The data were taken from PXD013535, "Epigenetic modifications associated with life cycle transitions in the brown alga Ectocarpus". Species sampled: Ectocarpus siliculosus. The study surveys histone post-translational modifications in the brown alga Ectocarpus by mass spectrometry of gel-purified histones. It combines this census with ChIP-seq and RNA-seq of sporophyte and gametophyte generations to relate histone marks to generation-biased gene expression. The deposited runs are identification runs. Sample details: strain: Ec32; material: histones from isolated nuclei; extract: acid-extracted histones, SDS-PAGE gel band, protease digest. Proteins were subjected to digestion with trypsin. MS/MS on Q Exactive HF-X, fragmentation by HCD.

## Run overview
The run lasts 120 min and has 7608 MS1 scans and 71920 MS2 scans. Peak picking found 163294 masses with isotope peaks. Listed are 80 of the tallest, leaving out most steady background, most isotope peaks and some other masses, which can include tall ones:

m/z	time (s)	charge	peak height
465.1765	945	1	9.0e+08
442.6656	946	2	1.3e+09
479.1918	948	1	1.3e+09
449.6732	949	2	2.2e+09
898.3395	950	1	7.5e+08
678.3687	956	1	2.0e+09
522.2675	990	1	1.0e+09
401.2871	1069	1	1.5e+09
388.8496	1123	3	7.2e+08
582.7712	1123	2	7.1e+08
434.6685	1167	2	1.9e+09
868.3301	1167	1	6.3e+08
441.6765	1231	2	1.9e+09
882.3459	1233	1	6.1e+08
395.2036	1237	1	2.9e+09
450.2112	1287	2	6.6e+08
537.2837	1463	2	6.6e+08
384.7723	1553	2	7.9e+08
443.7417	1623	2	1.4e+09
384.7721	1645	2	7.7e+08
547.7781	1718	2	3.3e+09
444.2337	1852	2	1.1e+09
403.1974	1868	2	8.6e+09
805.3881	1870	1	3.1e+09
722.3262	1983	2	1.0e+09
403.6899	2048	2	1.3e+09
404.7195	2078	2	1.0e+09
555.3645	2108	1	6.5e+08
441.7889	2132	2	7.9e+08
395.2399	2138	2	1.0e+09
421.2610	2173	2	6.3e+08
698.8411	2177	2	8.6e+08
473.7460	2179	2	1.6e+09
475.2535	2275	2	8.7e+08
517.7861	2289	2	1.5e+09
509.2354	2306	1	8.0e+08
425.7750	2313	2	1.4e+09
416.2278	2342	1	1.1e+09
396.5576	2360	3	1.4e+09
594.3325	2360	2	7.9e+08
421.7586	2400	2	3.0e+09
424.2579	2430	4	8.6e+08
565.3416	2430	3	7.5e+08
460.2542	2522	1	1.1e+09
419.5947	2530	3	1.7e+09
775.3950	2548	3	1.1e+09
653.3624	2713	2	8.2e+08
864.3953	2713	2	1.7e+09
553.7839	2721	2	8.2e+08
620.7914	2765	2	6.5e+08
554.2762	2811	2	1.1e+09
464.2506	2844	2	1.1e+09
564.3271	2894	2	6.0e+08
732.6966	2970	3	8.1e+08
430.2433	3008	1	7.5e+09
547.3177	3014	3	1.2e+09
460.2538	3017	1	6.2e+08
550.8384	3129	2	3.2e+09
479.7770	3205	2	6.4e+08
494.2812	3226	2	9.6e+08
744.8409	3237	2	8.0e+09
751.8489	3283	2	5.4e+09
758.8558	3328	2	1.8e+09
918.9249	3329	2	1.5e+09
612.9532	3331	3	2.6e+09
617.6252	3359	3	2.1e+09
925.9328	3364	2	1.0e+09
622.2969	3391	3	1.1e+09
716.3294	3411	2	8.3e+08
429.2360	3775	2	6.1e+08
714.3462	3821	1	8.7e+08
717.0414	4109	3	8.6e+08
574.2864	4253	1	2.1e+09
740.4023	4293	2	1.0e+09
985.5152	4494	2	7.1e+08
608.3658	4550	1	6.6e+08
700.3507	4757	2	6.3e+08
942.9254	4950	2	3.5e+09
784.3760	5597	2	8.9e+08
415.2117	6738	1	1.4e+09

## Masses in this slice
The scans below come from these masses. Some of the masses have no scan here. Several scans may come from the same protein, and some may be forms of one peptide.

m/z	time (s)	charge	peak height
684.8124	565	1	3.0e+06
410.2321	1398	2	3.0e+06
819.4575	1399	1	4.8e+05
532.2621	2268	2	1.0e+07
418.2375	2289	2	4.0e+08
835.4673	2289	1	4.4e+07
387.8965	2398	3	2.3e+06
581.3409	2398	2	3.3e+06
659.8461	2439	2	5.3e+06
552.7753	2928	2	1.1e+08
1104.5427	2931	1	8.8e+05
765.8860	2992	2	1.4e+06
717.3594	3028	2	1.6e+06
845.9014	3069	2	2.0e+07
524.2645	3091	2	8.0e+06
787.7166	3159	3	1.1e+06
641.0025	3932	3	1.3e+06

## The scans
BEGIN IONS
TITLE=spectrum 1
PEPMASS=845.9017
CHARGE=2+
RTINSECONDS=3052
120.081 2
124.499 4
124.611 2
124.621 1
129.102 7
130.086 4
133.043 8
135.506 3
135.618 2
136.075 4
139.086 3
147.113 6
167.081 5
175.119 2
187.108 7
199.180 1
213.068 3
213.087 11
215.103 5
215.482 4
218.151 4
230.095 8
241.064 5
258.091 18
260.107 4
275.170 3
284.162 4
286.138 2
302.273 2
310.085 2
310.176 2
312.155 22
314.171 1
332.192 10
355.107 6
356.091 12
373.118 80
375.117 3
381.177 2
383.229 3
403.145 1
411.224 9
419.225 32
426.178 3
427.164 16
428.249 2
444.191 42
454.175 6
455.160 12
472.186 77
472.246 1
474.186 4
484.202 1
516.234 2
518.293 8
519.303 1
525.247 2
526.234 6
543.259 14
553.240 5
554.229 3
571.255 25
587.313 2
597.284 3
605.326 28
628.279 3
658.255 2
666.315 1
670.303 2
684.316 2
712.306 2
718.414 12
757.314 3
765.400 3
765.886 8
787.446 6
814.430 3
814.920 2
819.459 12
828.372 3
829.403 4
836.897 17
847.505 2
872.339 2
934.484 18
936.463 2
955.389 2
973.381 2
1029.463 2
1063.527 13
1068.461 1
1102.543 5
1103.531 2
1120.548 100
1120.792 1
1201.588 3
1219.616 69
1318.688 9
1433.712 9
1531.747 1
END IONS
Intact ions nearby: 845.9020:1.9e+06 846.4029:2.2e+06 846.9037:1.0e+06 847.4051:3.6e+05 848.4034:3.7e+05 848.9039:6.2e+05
Peak annotations:
  147.113 y1 +K
  218.151 y2 +A
  275.170 y3 +G
  332.192 y4 +G
  419.225 y5 +S
  518.293 y6 +V
  605.326 y7 +S
  718.414 y8 +I
  819.459 y9 +T
  934.484 y10 +D
  1063.527 y11 +E
  1120.548 y12 +G
  1219.616 y13 +V
  1318.688 y14 +V
  1433.712 y15 +D
  765.886 y16 2+ +P
  258.091 b2 +C[Carbamidomethyl]P
  373.118 b3 +D
  472.186 b4 +V
  571.255 b5 +V
  628.279 b6 +G
  757.314 b7 +E
  872.339 b8 +D
  129.102 y1-H2O
  130.086 y1-NH3
  587.313 y7-H2O
  1102.543 y12-H2O
  1103.531 y12-NH3
  355.107 b3-H2O
  454.175 b4-H2O
  553.240 b5-H2O
  955.389 b9-H2O
  1068.461 b10-H2O
  133.043 a1
  230.095 a2
  444.191 a4
  543.259 a5
  836.897 precursor-H2O 2+
  187.108 int. SV
  213.087 int. PD
  215.103 int. DV
  286.138 int. VGE
  312.155 int. PDV
  314.171 int. DVV
  403.145 int. GEDT
  411.224 int. PDVV
  597.284 int. PDVVGE
Match: C[Carbamidomethyl]PDVVGEDTISVSGGAK (0.99)

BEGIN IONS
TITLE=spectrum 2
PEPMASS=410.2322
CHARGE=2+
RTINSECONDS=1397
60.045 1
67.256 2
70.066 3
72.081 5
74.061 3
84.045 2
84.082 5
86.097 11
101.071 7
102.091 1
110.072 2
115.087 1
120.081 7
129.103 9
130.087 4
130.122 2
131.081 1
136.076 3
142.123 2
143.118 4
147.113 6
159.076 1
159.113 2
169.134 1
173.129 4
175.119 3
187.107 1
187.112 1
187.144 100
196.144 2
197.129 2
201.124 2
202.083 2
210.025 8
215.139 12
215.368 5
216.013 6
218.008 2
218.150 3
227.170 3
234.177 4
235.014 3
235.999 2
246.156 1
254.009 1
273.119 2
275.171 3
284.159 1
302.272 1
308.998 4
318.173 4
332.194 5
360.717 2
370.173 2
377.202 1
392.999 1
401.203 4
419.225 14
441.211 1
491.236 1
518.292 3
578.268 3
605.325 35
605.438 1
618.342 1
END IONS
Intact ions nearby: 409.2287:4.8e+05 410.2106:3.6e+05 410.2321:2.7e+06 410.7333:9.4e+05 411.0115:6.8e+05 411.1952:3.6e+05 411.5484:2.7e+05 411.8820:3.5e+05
Compared with scan 1, the neutral mass is about 871.34 Da lighter. The peaks in common include that scan's y1, y2, y3, y4, y5, y6 and y7.
Peak annotations:
  147.113 y1 +K
  218.150 y2 +A
  275.171 y3 +G
  332.194 y4 +G
  419.225 y5 +S
  518.292 y6 +V
  605.325 y7 +S
  215.139 b2 +TI
  129.103 y1-H2O
  130.087 y1-NH3
  201.124 y2-NH3
  197.129 b2-H2O
  284.159 b3-H2O
  74.061 a1
  187.144 a2
  159.113 int. SV-CO
  187.107 int. SV
  202.083 int. SGG
  273.119 int. SGGA
  60.045 imm S
  72.081 imm V
  84.082 imm K-NH3
  86.097 imm L/I
Match: TISVSGGAK (0.99)

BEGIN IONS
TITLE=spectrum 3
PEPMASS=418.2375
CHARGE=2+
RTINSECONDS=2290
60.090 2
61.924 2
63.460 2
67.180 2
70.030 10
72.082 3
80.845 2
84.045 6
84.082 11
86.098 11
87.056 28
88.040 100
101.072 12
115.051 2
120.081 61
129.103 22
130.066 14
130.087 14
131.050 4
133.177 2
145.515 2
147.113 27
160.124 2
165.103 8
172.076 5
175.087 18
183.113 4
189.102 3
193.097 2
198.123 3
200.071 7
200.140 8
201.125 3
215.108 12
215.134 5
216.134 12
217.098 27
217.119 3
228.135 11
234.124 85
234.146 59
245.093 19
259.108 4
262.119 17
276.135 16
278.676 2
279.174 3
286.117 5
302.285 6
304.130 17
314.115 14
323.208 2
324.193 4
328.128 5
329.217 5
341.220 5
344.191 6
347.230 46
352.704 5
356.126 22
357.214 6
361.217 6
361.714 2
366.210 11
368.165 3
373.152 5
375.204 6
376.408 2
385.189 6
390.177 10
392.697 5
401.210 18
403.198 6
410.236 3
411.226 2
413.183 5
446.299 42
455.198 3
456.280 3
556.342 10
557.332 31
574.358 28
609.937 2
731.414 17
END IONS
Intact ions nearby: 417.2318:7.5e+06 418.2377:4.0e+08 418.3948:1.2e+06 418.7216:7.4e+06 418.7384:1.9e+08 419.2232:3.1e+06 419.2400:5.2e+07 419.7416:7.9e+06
Peak annotations:
  147.113 y1 +K
  234.146 y2 +S
  347.230 y3 +L
  446.299 y4 +V
  574.358 y5 +Q
  361.217 y6 2+ +F
  262.119 b2 +NF
  390.177 b3 +Q
  129.103 y1-H2O
  130.087 y1-NH3
  216.134 y2-H2O
  217.119 y2-NH3
  329.217 y3-H2O
  556.342 y5-H2O
  557.332 y5-NH3
  278.676 y5-H2O 2+
  352.704 y6-NH3 2+
  245.093 b2-NH3
  373.152 b3-NH3
  87.056 a1
  234.124 a2
  183.113 int. LS-H2O
  200.140 int. QV-CO
  201.125 int. LS
  228.135 int. QV
  276.135 int. FQ
  341.220 int. QVL
  375.204 int. FQV
  72.082 imm V
  84.045 imm Q-NH3
  84.082 imm K-NH3
  86.098 imm L/I
  101.072 imm Q
  120.081 imm F
Match: NFQVLSK (0.99)

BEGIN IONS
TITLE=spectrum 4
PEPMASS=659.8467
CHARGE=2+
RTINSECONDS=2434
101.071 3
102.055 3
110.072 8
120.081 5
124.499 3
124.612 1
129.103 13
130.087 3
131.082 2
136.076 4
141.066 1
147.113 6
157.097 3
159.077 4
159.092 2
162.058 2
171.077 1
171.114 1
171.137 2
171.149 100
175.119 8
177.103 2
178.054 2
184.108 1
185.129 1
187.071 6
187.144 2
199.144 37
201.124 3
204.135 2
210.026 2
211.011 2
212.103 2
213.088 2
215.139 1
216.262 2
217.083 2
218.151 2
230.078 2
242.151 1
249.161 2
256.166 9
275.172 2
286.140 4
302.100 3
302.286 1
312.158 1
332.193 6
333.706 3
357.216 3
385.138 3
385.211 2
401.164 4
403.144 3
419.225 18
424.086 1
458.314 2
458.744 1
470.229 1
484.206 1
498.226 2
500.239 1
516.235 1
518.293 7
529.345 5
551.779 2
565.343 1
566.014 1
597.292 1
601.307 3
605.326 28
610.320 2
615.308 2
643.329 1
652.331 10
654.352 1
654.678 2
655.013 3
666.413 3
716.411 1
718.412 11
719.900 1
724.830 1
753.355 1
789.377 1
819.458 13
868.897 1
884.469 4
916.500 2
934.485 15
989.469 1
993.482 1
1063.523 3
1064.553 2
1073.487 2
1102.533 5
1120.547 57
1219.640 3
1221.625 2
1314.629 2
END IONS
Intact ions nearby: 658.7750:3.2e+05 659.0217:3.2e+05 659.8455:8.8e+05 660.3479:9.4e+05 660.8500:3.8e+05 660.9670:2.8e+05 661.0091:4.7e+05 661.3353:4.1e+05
Compared with scan 1, this peptide measures about 372.11 Da lighter. Recurring here: that scan's y5, y6, y7, y8, y9, y10, y11 and y12. Moved by the same mass: scan 1's b5 to 199.144 (b2 here), b6 to 256.166 (b3 here), b7 to 385.211 (b4 here), b8 to 500.239 (b5 here).
Peak annotations:
  147.113 y1 +K
  218.151 y2 +A
  275.172 y3 +G
  332.193 y4 +G
  419.225 y5 +S
  518.293 y6 +V
  605.326 y7 +S
  718.412 y8 +I
  819.458 y9 +T
  934.485 y10 +D
  1063.523 y11 +E
  1120.547 y12 +G
  610.320 y13 2+ +V
  199.144 b2 +VV
  256.166 b3 +G
  385.211 b4 +E
  500.239 b5 +D
  129.103 y1-H2O
  130.087 y1-NH3
  201.124 y2-NH3
  458.744 y10-H2O 2+
  1102.533 y12-H2O
  551.779 y12-H2O 2+
  601.307 y13-H2O 2+
  171.149 a2
  357.216 a4
  157.097 int. VG
  159.077 int. GE-CO
  187.071 int. GE
  187.144 int. TI-CO
  215.139 int. TI
  217.083 int. DT
  286.140 int. VGE
  302.100 int. GED
  401.164 int. VGED
  403.144 int. GEDT
  102.055 imm E
Match: VVGEDTISVSGGAK (0.99)

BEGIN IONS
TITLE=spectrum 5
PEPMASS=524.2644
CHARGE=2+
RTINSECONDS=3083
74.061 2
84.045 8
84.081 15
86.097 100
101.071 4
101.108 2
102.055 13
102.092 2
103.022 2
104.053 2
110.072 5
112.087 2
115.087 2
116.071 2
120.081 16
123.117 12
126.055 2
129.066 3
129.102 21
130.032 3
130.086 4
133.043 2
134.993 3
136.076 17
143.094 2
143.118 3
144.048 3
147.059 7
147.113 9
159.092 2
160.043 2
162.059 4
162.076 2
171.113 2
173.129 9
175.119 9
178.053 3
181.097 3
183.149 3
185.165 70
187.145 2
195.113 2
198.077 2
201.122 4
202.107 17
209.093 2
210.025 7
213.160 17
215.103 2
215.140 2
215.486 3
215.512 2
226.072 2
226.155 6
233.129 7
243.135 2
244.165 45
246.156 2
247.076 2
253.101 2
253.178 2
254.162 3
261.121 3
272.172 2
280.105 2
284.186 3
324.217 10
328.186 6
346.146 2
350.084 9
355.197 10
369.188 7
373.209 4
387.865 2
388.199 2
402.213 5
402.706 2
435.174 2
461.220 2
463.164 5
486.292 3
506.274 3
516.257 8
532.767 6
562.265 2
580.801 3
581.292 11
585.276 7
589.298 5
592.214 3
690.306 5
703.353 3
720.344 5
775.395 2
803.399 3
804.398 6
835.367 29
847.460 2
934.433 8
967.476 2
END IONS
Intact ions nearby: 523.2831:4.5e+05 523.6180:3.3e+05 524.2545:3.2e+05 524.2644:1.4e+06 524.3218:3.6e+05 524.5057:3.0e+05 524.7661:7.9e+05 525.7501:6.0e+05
Peak annotations:
  147.113 y1 +K
  244.165 y2 +P
  373.209 y3 +E
  486.292 y4 +I
  589.298 y5 +C
  720.344 y6 +M
  835.367 y7 +D
  934.433 y8 +V
  213.160 b2 +IV
  328.186 b3 +D
  129.102 y1-H2O
  130.086 y1-NH3
  226.155 y2-H2O
  355.197 y3-H2O
  185.165 a2
  215.103 int. VD
  215.140 int. IE-CO
  243.135 int. IE
  247.076 int. DM
  346.146 int. VDM
  350.084 int. DMC
  463.164 int. DMCI
  84.045 imm E-H2O
  84.081 imm K-NH3
  86.097 imm L/I
  101.108 imm K
  102.055 imm E
  104.053 imm M
Match: IVDMCIEPK (0.99)

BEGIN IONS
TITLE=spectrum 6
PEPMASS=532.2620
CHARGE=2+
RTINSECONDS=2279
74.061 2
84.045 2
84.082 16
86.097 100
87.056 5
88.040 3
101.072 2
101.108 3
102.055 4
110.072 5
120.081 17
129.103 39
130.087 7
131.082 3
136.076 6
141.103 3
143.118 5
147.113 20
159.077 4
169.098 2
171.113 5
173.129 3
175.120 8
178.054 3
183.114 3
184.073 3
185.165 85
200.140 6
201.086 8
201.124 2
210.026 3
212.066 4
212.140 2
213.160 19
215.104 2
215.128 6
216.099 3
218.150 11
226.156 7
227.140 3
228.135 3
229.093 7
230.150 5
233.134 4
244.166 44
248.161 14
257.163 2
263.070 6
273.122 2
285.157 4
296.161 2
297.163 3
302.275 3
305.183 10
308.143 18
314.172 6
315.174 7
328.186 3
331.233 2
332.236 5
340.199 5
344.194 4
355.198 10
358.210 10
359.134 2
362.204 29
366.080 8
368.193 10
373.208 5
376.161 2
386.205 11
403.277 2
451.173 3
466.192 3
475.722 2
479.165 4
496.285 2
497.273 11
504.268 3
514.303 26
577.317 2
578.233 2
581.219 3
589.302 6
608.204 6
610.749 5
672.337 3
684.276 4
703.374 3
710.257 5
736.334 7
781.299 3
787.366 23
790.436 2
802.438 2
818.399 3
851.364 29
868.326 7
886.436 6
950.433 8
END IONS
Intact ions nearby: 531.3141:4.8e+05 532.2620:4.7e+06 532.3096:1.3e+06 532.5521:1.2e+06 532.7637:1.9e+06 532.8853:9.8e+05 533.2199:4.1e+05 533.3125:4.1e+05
Relative to scan 5, this peptide measures about 16.00 Da heavier. Recurring here: scan 5's b2, b3, y1, y2, y3 and y5. Moved by the same mass: scan 5's y6 to 736.334, y7 to 851.364, y8 to 950.433.
Peak annotations:
  147.113 y1 +K
  244.166 y2 +P
  373.208 y3 +E
  589.302 y5 +CI
  736.334 y6 +M[Oxidation]
  851.364 y7 +D
  950.433 y8 +V
  475.722 y8 2+
  213.160 b2 +IV
  328.186 b3 +D
  578.233 b5 +M[Oxidation]C
  129.103 y1-H2O
  130.087 y1-NH3
  226.156 y2-H2O
  227.140 y2-NH3
  355.198 y3-H2O
  672.337 y6-CH4SO
  787.366 y7-CH4SO
  886.436 y8-CH4SO
  185.165 a2
  215.104 int. VD
  263.070 int. DM[Oxidation]
  366.080 int. DM[Oxidation]C
  479.165 int. DM[Oxidation]CI
  84.045 imm E-H2O
  84.082 imm K-NH3
  86.097 imm L/I
  88.040 imm D
  101.108 imm K
  102.055 imm E
Match: IVDM[Oxidation]CIEPK (0.99)

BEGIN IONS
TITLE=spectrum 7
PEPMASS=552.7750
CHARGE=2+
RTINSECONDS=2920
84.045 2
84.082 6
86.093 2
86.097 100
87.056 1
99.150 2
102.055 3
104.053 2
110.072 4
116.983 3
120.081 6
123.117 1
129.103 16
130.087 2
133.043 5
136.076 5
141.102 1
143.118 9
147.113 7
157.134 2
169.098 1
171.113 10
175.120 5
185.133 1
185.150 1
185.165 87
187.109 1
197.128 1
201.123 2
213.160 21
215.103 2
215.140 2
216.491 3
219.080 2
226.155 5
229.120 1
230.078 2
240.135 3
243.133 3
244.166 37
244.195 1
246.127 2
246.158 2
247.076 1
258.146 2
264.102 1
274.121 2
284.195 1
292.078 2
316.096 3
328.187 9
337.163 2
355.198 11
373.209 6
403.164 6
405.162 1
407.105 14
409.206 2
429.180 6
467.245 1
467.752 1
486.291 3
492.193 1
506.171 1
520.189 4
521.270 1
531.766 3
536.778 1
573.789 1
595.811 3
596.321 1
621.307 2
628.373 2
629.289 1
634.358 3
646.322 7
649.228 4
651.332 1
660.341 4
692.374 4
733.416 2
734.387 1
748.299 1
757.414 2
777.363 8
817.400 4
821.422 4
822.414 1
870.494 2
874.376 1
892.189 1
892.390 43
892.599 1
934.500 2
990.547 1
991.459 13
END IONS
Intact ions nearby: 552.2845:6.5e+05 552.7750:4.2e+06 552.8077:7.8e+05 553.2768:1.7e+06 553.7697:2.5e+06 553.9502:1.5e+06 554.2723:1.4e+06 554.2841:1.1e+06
Relative to scan 5, this peptide measures about 57.02 Da heavier. The peaks in common include scan 5's b2, b3, y1, y2, y3 and y4. Moved by the same mass: scan 5's y5 to 646.322, y6 to 777.363, y7 to 892.390, y8 to 991.459.
Peak annotations:
  147.113 y1 +K
  244.166 y2 +P
  373.209 y3 +E
  486.291 y4 +I
  646.322 y5 +C[Carbamidomethyl]
  777.363 y6 +M
  892.390 y7 +D
  991.459 y8 +V
  213.160 b2 +IV
  328.187 b3 +D
  129.103 y1-H2O
  130.087 y1-NH3
  226.155 y2-H2O
  355.198 y3-H2O
  874.376 y7-H2O
  185.165 a2
  187.109 int. VD-CO
  215.103 int. VD
  215.140 int. IE-CO
  219.080 int. DM-CO
  243.133 int. IE
  246.127 int. C[Carbamidomethyl]I-CO
  247.076 int. DM
  274.121 int. C[Carbamidomethyl]I
  292.078 int. MC[Carbamidomethyl]
  403.164 int. C[Carbamidomethyl]IE
  405.162 int. MC[Carbamidomethyl]I
  407.105 int. DMC[Carbamidomethyl]
  506.171 int. VDMC[Carbamidomethyl]
  520.189 int. DMC[Carbamidomethyl]I
  84.045 imm E-H2O
  84.082 imm K-NH3
  86.097 imm L/I
  102.055 imm E
  104.053 imm M
  133.043 imm C(cam)
Match: IVDMC[Carbamidomethyl]IEPK (0.99)
Further peaks fit a co-eluting peptide: VALESM[Oxidation]VLAR [z=2] - b2 171.113, y1 175.120, y2 246.158, b3 284.195, y6 692.374, y7 821.422, y8 934.500

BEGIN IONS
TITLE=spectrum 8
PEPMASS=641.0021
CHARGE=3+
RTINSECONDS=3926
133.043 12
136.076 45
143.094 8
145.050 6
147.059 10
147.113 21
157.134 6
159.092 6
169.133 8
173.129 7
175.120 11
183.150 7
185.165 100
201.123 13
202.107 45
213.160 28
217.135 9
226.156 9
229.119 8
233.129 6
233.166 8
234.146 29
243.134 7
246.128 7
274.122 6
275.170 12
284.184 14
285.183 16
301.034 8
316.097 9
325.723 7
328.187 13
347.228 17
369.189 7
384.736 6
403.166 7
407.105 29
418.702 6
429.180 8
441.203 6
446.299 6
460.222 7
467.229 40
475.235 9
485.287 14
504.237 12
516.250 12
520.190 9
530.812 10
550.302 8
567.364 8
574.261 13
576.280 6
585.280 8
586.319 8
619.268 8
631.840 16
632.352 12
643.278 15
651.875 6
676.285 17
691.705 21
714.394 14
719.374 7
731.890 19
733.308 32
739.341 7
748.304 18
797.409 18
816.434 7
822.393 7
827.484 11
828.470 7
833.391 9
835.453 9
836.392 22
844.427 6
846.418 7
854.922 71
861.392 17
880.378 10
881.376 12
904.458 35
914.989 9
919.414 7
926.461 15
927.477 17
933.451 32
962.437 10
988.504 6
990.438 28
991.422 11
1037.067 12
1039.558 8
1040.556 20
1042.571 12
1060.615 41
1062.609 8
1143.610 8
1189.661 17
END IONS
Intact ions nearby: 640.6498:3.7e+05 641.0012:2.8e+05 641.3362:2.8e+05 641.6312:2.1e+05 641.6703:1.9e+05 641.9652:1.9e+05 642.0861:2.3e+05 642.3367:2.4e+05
Relative to scan 7, the neutral mass is about 816.45 Da heavier. The peaks in common include that scan's b2, b3 and y1. Moved by the same mass: that scan's y2 to 1060.615 (y9 here), y3 to 1189.661 (y10 here).
Peak annotations:
  147.113 y1 +K
  234.146 y2 +S
  347.228 y3 +L
  446.299 y4 +V
  1060.615 y9
  530.812 y9 2+
  1189.661 y10 +E
  651.875 y11 2+ +I
  731.890 y12 2+ +C[Carbamidomethyl]
  797.409 y13 2+ +M
  854.922 y14 2+ +D
  904.458 y15 2+ +V
  213.160 b2 +IV
  328.187 b3 +D
  861.392 b7
  844.427 b14 2+
  846.418 y14-NH3 2+
  185.165 a2
  833.391 a7
  403.166 int. C[Carbamidomethyl]IE
  407.105 int. DMC[Carbamidomethyl]
  520.190 int. DMC[Carbamidomethyl]I
  714.394 int. PKNFQV
  133.043 imm C(cam)
Match: IVDMC[Carbamidomethyl]IEPKNFQVLSK (0.99)

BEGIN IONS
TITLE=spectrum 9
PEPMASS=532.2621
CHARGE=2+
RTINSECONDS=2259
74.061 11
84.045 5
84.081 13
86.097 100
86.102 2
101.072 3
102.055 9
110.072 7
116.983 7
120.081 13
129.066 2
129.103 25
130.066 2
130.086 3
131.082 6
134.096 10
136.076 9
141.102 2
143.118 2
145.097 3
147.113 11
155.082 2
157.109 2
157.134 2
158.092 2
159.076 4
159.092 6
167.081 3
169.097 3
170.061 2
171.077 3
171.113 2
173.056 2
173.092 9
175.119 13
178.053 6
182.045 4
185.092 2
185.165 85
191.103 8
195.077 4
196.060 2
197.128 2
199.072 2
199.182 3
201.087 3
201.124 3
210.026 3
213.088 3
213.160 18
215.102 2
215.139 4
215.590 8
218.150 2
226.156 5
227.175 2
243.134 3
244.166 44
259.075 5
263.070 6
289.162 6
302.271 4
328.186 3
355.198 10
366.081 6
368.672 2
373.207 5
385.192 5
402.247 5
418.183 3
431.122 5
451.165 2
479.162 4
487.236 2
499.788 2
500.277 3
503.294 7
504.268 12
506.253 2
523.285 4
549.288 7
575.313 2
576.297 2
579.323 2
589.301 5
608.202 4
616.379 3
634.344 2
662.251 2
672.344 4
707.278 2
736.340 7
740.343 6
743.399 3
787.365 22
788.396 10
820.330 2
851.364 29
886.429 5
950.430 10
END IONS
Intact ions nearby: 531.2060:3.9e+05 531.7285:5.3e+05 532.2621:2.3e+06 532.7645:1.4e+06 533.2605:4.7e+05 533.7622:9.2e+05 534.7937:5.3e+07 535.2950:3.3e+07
The same precursor as scan 6 and at about the same time. Shared peaks include scan 6's b3, y1, y2, y3, y5, y6, y7 and y8.
Peak annotations:
  147.113 y1 +K
  244.166 y2 +P
  373.207 y3 +E
  589.301 y5 +CI
  736.340 y6 +M[Oxidation]
  368.672 y6 2+
  851.364 y7 +D
  950.430 y8 +V
  213.160 b2 +IV
  328.186 b3 +D
  129.103 y1-H2O
  130.086 y1-NH3
  226.156 y2-H2O
  355.198 y3-H2O
  787.365 y7-CH4SO
  886.429 y8-CH4SO
  185.165 a2
  215.102 int. VD
  215.139 int. IE-CO
  243.134 int. IE
  263.070 int. DM[Oxidation]
  366.081 int. DM[Oxidation]C
  479.162 int. DM[Oxidation]CI
  84.045 imm E-H2O
  84.081 imm K-NH3
  86.097 imm L/I
  102.055 imm E
Match: IVDM[Oxidation]CIEPK (0.99)

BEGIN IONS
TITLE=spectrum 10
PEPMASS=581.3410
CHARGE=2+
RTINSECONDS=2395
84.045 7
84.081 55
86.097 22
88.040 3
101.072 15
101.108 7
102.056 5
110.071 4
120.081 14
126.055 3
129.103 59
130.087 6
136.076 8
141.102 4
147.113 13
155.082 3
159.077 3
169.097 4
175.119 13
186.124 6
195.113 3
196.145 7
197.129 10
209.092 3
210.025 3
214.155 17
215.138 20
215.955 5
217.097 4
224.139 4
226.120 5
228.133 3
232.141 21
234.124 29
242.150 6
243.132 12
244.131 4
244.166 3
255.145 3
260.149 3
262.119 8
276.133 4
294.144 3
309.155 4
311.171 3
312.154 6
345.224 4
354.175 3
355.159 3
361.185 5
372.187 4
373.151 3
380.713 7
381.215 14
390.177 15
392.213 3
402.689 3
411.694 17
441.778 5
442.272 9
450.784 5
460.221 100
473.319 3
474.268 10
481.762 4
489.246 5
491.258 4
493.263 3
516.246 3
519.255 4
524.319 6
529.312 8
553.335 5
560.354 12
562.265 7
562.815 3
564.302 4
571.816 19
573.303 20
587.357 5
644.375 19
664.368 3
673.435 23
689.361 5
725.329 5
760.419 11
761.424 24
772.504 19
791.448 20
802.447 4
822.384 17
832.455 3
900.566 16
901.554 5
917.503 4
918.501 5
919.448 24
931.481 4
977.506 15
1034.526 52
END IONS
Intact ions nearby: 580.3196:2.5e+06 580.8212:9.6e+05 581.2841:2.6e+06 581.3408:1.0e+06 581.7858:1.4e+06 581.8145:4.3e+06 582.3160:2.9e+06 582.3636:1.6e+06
Against scan 3, this peptide measures about 326.21 Da heavier. The peaks in common include scan 3's b2 and b3. Moved by the same mass: that scan's y1 to 473.319 (y4 here), y2 to 560.354 (y5 here), y3 to 673.435 (y6 here), y4 to 772.504 (y7 here), y5 to 900.566 (y8 here).
Peak annotations:
  175.119 y1 +R
  345.224 y3 +VA
  473.319 y4 +K
  560.354 y5 +S
  673.435 y6 +L
  772.504 y7 +V
  900.566 y8 +Q
  450.784 y8 2+
  524.319 y9 2+ +F
  262.119 b2 +NF
  390.177 b3 +Q
  489.246 b4 +V
  689.361 b6 +LS
  441.778 y8-H2O 2+
  442.272 y8-NH3 2+
  373.151 b3-NH3
  234.124 a2
  84.045 imm Q-NH3
  84.081 imm K-NH3
  86.097 imm L/I
  101.072 imm Q
  101.108 imm K
  120.081 imm F
Match: NFQVLSKVAR (0.99)

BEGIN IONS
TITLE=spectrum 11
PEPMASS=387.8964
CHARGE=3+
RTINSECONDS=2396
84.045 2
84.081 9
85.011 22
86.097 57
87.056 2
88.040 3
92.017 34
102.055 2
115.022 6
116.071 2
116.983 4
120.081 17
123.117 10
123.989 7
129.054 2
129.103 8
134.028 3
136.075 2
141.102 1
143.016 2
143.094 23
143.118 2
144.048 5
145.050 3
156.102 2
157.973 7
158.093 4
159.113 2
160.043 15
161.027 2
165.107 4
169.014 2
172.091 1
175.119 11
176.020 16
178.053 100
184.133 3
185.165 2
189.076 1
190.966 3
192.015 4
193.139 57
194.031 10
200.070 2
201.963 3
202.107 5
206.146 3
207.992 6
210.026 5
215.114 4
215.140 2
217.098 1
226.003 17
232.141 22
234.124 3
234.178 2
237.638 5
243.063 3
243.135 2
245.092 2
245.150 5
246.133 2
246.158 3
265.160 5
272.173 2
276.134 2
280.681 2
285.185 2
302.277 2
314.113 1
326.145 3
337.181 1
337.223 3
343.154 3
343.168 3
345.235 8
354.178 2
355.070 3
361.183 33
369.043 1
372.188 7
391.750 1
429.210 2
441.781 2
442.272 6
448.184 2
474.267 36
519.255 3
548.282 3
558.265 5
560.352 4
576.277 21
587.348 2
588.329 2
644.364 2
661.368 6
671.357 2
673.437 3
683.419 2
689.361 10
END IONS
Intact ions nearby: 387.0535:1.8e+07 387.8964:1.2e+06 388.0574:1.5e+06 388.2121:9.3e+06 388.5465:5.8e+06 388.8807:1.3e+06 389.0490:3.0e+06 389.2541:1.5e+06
Same neutral mass as scan 10, at another charge and at about the same time. Shared peaks include that scan's b6, y1, y5 and y6.
Peak annotations:
  175.119 y1 +R
  246.158 y2 +A
  560.352 y5 +SKV
  280.681 y5 2+
  673.437 y6 +L
  337.223 y6 2+
  689.361 b6
  158.093 y1-NH3
  441.781 y8-H2O 2+
  442.272 y8-NH3 2+
  245.092 b2-NH3
  671.357 b6-H2O
  87.056 a1
  234.124 a2
  661.368 a6
  84.045 imm Q-NH3
  84.081 imm K-NH3
  86.097 imm L/I
  120.081 imm F
Match: NFQVLSKVAR (0.90)

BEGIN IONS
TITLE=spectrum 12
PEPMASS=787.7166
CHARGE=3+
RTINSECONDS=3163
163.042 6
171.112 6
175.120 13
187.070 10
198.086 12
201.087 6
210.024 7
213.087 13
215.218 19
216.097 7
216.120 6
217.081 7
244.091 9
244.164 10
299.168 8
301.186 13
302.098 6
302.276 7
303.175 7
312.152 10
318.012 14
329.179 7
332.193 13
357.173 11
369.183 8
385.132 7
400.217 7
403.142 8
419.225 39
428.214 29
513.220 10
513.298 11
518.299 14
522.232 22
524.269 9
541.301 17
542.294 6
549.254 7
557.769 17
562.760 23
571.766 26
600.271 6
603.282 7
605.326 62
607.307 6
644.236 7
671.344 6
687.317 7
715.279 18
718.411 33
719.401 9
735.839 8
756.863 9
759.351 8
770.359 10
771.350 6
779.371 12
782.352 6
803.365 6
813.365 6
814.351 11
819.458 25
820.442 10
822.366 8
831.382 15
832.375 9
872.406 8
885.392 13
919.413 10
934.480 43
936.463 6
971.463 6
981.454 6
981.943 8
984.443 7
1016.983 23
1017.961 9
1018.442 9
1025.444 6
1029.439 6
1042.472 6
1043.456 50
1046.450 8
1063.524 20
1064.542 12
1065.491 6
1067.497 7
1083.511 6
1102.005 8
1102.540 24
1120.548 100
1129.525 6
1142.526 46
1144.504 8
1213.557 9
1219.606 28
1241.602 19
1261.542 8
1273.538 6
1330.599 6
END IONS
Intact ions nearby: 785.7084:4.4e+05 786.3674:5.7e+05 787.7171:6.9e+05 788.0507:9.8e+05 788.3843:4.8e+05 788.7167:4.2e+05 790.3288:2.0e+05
Relative to scan 1, this peptide measures about 670.34 Da heavier. The peaks in common include that scan's y6, y7, y8, y9, y10, y11, y12 and y13. Shifted by that mass: scan 1's b3 to 1043.456 (b10 here), b4 to 1142.526 (b11 here), b5 to 1241.602 (b12 here).
Peak annotations:
  332.193 y4
  419.225 y5 +S
  518.299 y6 +V
  605.326 y7 +S
  718.411 y8 +I
  819.458 y9 +T
  934.480 y10 +D
  1063.524 y11 +E
  1120.548 y12 +G
  1219.606 y13 +V
  981.454 y19 2+
  1016.983 y20 2+ +A
  216.097 b3 +GTG
  329.179 b4 +L
  400.217 b5 +A
  671.344 b7 +N[Deamidated]R
  831.382 b8 +C[Carbamidomethyl]
  1043.456 b10 +PD
  522.232 b10 2+
  1142.526 b11 +V
  571.766 b11 2+
  1241.602 b12 +V
  822.366 b16 2+
  1102.540 y12-H2O
  198.086 b3-H2O
  813.365 b8-H2O
  814.351 b8-NH3
  1025.444 b10-H2O
  513.220 b10-H2O 2+
  562.760 b11-H2O 2+
  301.186 a4
  171.112 int. GL
  187.070 int. AN[Deamidated]
  213.087 int. PD
  217.081 int. DT
  302.098 int. GED
  357.173 int. GLAN[Deamidated]
  403.142 int. GEDT
Match: GTGLAN[Deamidated]RC[Carbamidomethyl]PDVVGEDTISVSGGAK (0.99)

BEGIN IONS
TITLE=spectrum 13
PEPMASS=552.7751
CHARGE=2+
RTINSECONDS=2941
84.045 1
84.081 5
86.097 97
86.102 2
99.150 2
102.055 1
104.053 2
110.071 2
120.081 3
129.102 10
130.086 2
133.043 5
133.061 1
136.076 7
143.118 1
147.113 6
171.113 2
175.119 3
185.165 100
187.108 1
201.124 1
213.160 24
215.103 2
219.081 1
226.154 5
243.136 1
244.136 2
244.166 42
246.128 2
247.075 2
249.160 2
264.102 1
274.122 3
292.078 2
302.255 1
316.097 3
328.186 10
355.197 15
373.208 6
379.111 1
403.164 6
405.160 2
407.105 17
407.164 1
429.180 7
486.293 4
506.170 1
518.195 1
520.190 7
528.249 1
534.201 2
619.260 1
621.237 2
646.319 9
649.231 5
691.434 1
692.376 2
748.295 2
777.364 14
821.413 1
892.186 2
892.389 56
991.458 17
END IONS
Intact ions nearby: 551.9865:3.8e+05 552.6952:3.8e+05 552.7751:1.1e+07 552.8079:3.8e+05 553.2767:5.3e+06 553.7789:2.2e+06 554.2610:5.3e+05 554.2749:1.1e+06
Same precursor as scan 7 and at about the same time. Shared peaks include that scan's y1, y2, y3, y4, y5, y6, y7 and y8.
Peak annotations:
  147.113 y1 +K
  244.166 y2 +P
  373.208 y3 +E
  486.293 y4 +I
  646.319 y5 +C[Carbamidomethyl]
  777.364 y6 +M
  892.389 y7 +D
  991.458 y8 +V
  213.160 b2 +IV
  328.186 b3 +D
  619.260 b5 +MC[Carbamidomethyl]
  129.102 y1-H2O
  130.086 y1-NH3
  226.154 y2-H2O
  355.197 y3-H2O
  185.165 a2
  187.108 int. VD-CO
  215.103 int. VD
  219.081 int. DM-CO
  243.136 int. IE
  246.128 int. C[Carbamidomethyl]I-CO
  247.075 int. DM
  274.122 int. C[Carbamidomethyl]I
  292.078 int. MC[Carbamidomethyl]
  403.164 int. C[Carbamidomethyl]IE
  405.160 int. MC[Carbamidomethyl]I
  407.105 int. DMC[Carbamidomethyl]
  506.170 int. VDMC[Carbamidomethyl]
  520.190 int. DMC[Carbamidomethyl]I
  534.201 int. MC[Carbamidomethyl]IE
  84.045 imm E-H2O
  84.081 imm K-NH3
  86.097 imm L/I
  102.055 imm E
  104.053 imm M
  133.043 imm C(cam)
Match: IVDMC[Carbamidomethyl]IEPK (0.99)

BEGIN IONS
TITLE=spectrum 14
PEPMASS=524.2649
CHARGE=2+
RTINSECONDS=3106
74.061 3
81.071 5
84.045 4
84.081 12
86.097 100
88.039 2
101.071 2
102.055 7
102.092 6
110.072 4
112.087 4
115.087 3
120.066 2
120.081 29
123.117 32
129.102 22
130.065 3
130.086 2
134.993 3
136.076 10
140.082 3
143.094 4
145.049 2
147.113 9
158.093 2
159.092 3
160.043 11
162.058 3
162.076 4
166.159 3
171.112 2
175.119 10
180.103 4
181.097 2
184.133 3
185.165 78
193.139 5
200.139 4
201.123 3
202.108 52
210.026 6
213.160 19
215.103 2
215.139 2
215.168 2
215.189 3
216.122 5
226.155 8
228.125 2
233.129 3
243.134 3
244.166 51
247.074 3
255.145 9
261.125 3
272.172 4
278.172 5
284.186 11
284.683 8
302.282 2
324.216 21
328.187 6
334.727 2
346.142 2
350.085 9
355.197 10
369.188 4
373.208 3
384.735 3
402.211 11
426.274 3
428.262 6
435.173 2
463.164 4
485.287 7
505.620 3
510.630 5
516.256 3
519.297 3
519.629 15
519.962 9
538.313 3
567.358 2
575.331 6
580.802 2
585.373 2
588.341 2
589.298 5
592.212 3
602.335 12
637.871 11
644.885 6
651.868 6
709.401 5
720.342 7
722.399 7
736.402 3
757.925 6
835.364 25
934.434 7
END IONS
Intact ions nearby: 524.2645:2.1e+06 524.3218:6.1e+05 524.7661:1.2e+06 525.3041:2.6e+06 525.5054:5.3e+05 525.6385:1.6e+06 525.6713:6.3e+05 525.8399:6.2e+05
Same precursor as scan 5 and at about the same time. Recurring here: scan 5's b3, y1, y2, y3, y5, y6, y7 and y8.
Peak annotations:
  147.113 y1 +K
  244.166 y2 +P
  373.208 y3 +E
  589.298 y5 +CI
  720.342 y6 +M
  835.364 y7 +D
  934.434 y8 +V
  213.160 b2 +IV
  328.187 b3 +D
  129.102 y1-H2O
  130.086 y1-NH3
  226.155 y2-H2O
  355.197 y3-H2O
  185.165 a2
  346.142 int. VDM
  350.085 int. DMC
  463.164 int. DMCI
  84.045 imm E-H2O
  84.081 imm K-NH3
  86.097 imm L/I
  88.039 imm D
  102.055 imm E
Match: IVDMCIEPK (0.99)

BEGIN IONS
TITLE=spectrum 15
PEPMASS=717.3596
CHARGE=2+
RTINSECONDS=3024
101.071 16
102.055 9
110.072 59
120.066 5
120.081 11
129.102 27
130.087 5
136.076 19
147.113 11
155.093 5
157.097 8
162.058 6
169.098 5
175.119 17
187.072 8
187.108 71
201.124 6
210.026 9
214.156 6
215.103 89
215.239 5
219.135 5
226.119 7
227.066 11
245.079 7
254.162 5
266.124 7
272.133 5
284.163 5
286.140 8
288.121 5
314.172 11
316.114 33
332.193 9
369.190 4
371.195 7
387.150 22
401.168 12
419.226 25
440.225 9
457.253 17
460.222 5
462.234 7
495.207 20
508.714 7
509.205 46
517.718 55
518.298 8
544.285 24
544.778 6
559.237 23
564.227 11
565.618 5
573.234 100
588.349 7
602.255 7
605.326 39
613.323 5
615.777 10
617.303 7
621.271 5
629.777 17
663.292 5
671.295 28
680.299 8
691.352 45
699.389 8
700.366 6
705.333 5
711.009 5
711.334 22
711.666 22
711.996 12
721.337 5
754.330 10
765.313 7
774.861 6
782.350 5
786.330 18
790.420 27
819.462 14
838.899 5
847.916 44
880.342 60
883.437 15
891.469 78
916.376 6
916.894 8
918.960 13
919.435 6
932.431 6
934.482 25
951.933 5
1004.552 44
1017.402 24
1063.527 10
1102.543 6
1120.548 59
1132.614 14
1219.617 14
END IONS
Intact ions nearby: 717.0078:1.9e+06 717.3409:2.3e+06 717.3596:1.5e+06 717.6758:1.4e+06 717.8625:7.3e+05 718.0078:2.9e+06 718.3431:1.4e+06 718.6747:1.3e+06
Compared with scan 4, the neutral mass is about 115.03 Da heavier. The peaks in common include that scan's y4, y5, y6, y7, y9, y10, y11 and y12. Moved by the same mass: that scan's b2 to 314.172 (b3 here), b3 to 371.195 (b4 here).
Peak annotations:
  147.113 y1 +K
  332.193 y4 +GGA
  419.226 y5 +S
  518.298 y6 +V
  605.326 y7 +S
  819.462 y9 +TI
  934.482 y10 +D
  1063.527 y11 +E
  1120.548 y12 +G
  1219.617 y13 +V
  215.103 b2 +DV
  314.172 b3 +V
  371.195 b4 +G
  129.102 y1-H2O
  130.087 y1-NH3
  201.124 y2-NH3
  187.108 a2
  286.140 int. VGE
  401.168 int. VGED
  102.055 imm E
Match: DVVGEDTISVSGGAK (0.99)

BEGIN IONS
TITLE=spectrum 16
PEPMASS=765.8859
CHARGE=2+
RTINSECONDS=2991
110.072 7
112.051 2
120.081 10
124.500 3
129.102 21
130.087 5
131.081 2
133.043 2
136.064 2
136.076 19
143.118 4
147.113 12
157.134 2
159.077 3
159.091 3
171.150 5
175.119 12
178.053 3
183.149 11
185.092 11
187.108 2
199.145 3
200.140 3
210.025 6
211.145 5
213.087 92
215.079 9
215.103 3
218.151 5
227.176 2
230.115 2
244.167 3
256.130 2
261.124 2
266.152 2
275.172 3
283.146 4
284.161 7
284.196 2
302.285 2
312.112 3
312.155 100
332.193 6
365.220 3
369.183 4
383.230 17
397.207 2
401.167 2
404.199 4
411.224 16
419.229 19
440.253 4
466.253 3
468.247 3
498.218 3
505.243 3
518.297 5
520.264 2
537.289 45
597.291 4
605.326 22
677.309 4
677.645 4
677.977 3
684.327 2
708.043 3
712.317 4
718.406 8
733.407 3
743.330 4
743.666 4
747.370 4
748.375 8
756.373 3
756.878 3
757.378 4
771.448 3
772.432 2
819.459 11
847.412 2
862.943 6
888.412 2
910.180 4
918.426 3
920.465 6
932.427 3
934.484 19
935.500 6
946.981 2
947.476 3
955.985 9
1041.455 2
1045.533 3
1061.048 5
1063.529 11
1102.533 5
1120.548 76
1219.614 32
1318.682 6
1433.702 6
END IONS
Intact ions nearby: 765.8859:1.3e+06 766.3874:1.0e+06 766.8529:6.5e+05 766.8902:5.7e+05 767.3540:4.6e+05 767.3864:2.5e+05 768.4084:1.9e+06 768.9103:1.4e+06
Compared with scan 15, the neutral mass is about 97.05 Da heavier. Shared peaks include scan 15's y5, y6, y7, y9, y10, y11, y12 and y13. Moved by the same mass: that scan's b2 to 312.155 (b3 here), b3 to 411.224 (b4 here), b4 to 468.247 (b5 here).
Peak annotations:
  147.113 y1 +K
  218.151 y2 +A
  275.172 y3 +G
  332.193 y4 +G
  419.229 y5 +S
  518.297 y6 +V
  605.326 y7 +S
  718.406 y8 +I
  819.459 y9 +T
  934.484 y10 +D
  1063.529 y11 +E
  1120.548 y12 +G
  1219.614 y13 +V
  1318.682 y14 +V
  1433.702 y15 +D
  213.087 b2 +PD
  312.155 b3 +V
  411.224 b4 +V
  468.247 b5 +G
  597.291 b6 +E
  712.317 b7 +D
  129.102 y1-H2O
  130.087 y1-NH3
  200.140 y2-H2O
  1102.533 y12-H2O
  185.092 a2
  284.161 a3
  383.230 a4
  440.253 a5
  756.878 precursor-H2O 2+
  757.378 precursor-NH3 2+
  171.150 int. VV-CO
  187.108 int. SV
  199.145 int. VV
  215.103 int. DV
  401.167 int. VGED
Match: PDVVGEDTISVSGGAK (0.99)

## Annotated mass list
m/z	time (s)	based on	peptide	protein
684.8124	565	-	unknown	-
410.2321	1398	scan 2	TISVSGGAK	PsbO
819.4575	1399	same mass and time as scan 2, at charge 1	TISVSGGAK	PsbO
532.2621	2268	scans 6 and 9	IVDM[Oxidation]CIEPK	PsbO
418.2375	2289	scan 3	NFQVLSK	PsbO
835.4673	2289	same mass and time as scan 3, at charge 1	NFQVLSK	PsbO
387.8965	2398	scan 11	NFQVLSKVAR	PsbO
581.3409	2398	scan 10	NFQVLSKVAR	PsbO
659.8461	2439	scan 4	VVGEDTISVSGGAK	PsbO
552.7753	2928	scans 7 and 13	IVDMC[Carbamidomethyl]IEPK	PsbO
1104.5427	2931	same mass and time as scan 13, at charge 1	IVDMC[Carbamidomethyl]IEPK	PsbO
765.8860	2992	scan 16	PDVVGEDTISVSGGAK	PsbO
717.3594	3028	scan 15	DVVGEDTISVSGGAK	PsbO
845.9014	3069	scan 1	C[Carbamidomethyl]PDVVGEDTISVSGGAK	PsbO
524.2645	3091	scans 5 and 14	IVDMCIEPK	PsbO
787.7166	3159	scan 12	GTGLAN[Deamidated]RC[Carbamidomethyl]PDVVGEDTISVSGGAK	PsbO
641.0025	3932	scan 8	IVDMC[Carbamidomethyl]IEPKNFQVLSK	PsbO

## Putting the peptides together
- Scans 1, 2, 3, 4, 5, 6, 7, 8, 9, 10, 11, 12, 13, 14, 15 and 16: 10 peptides of Manganese stabilising protein (PsbO, D8LG03). These scans cover residues 93-135 of its 325 residues.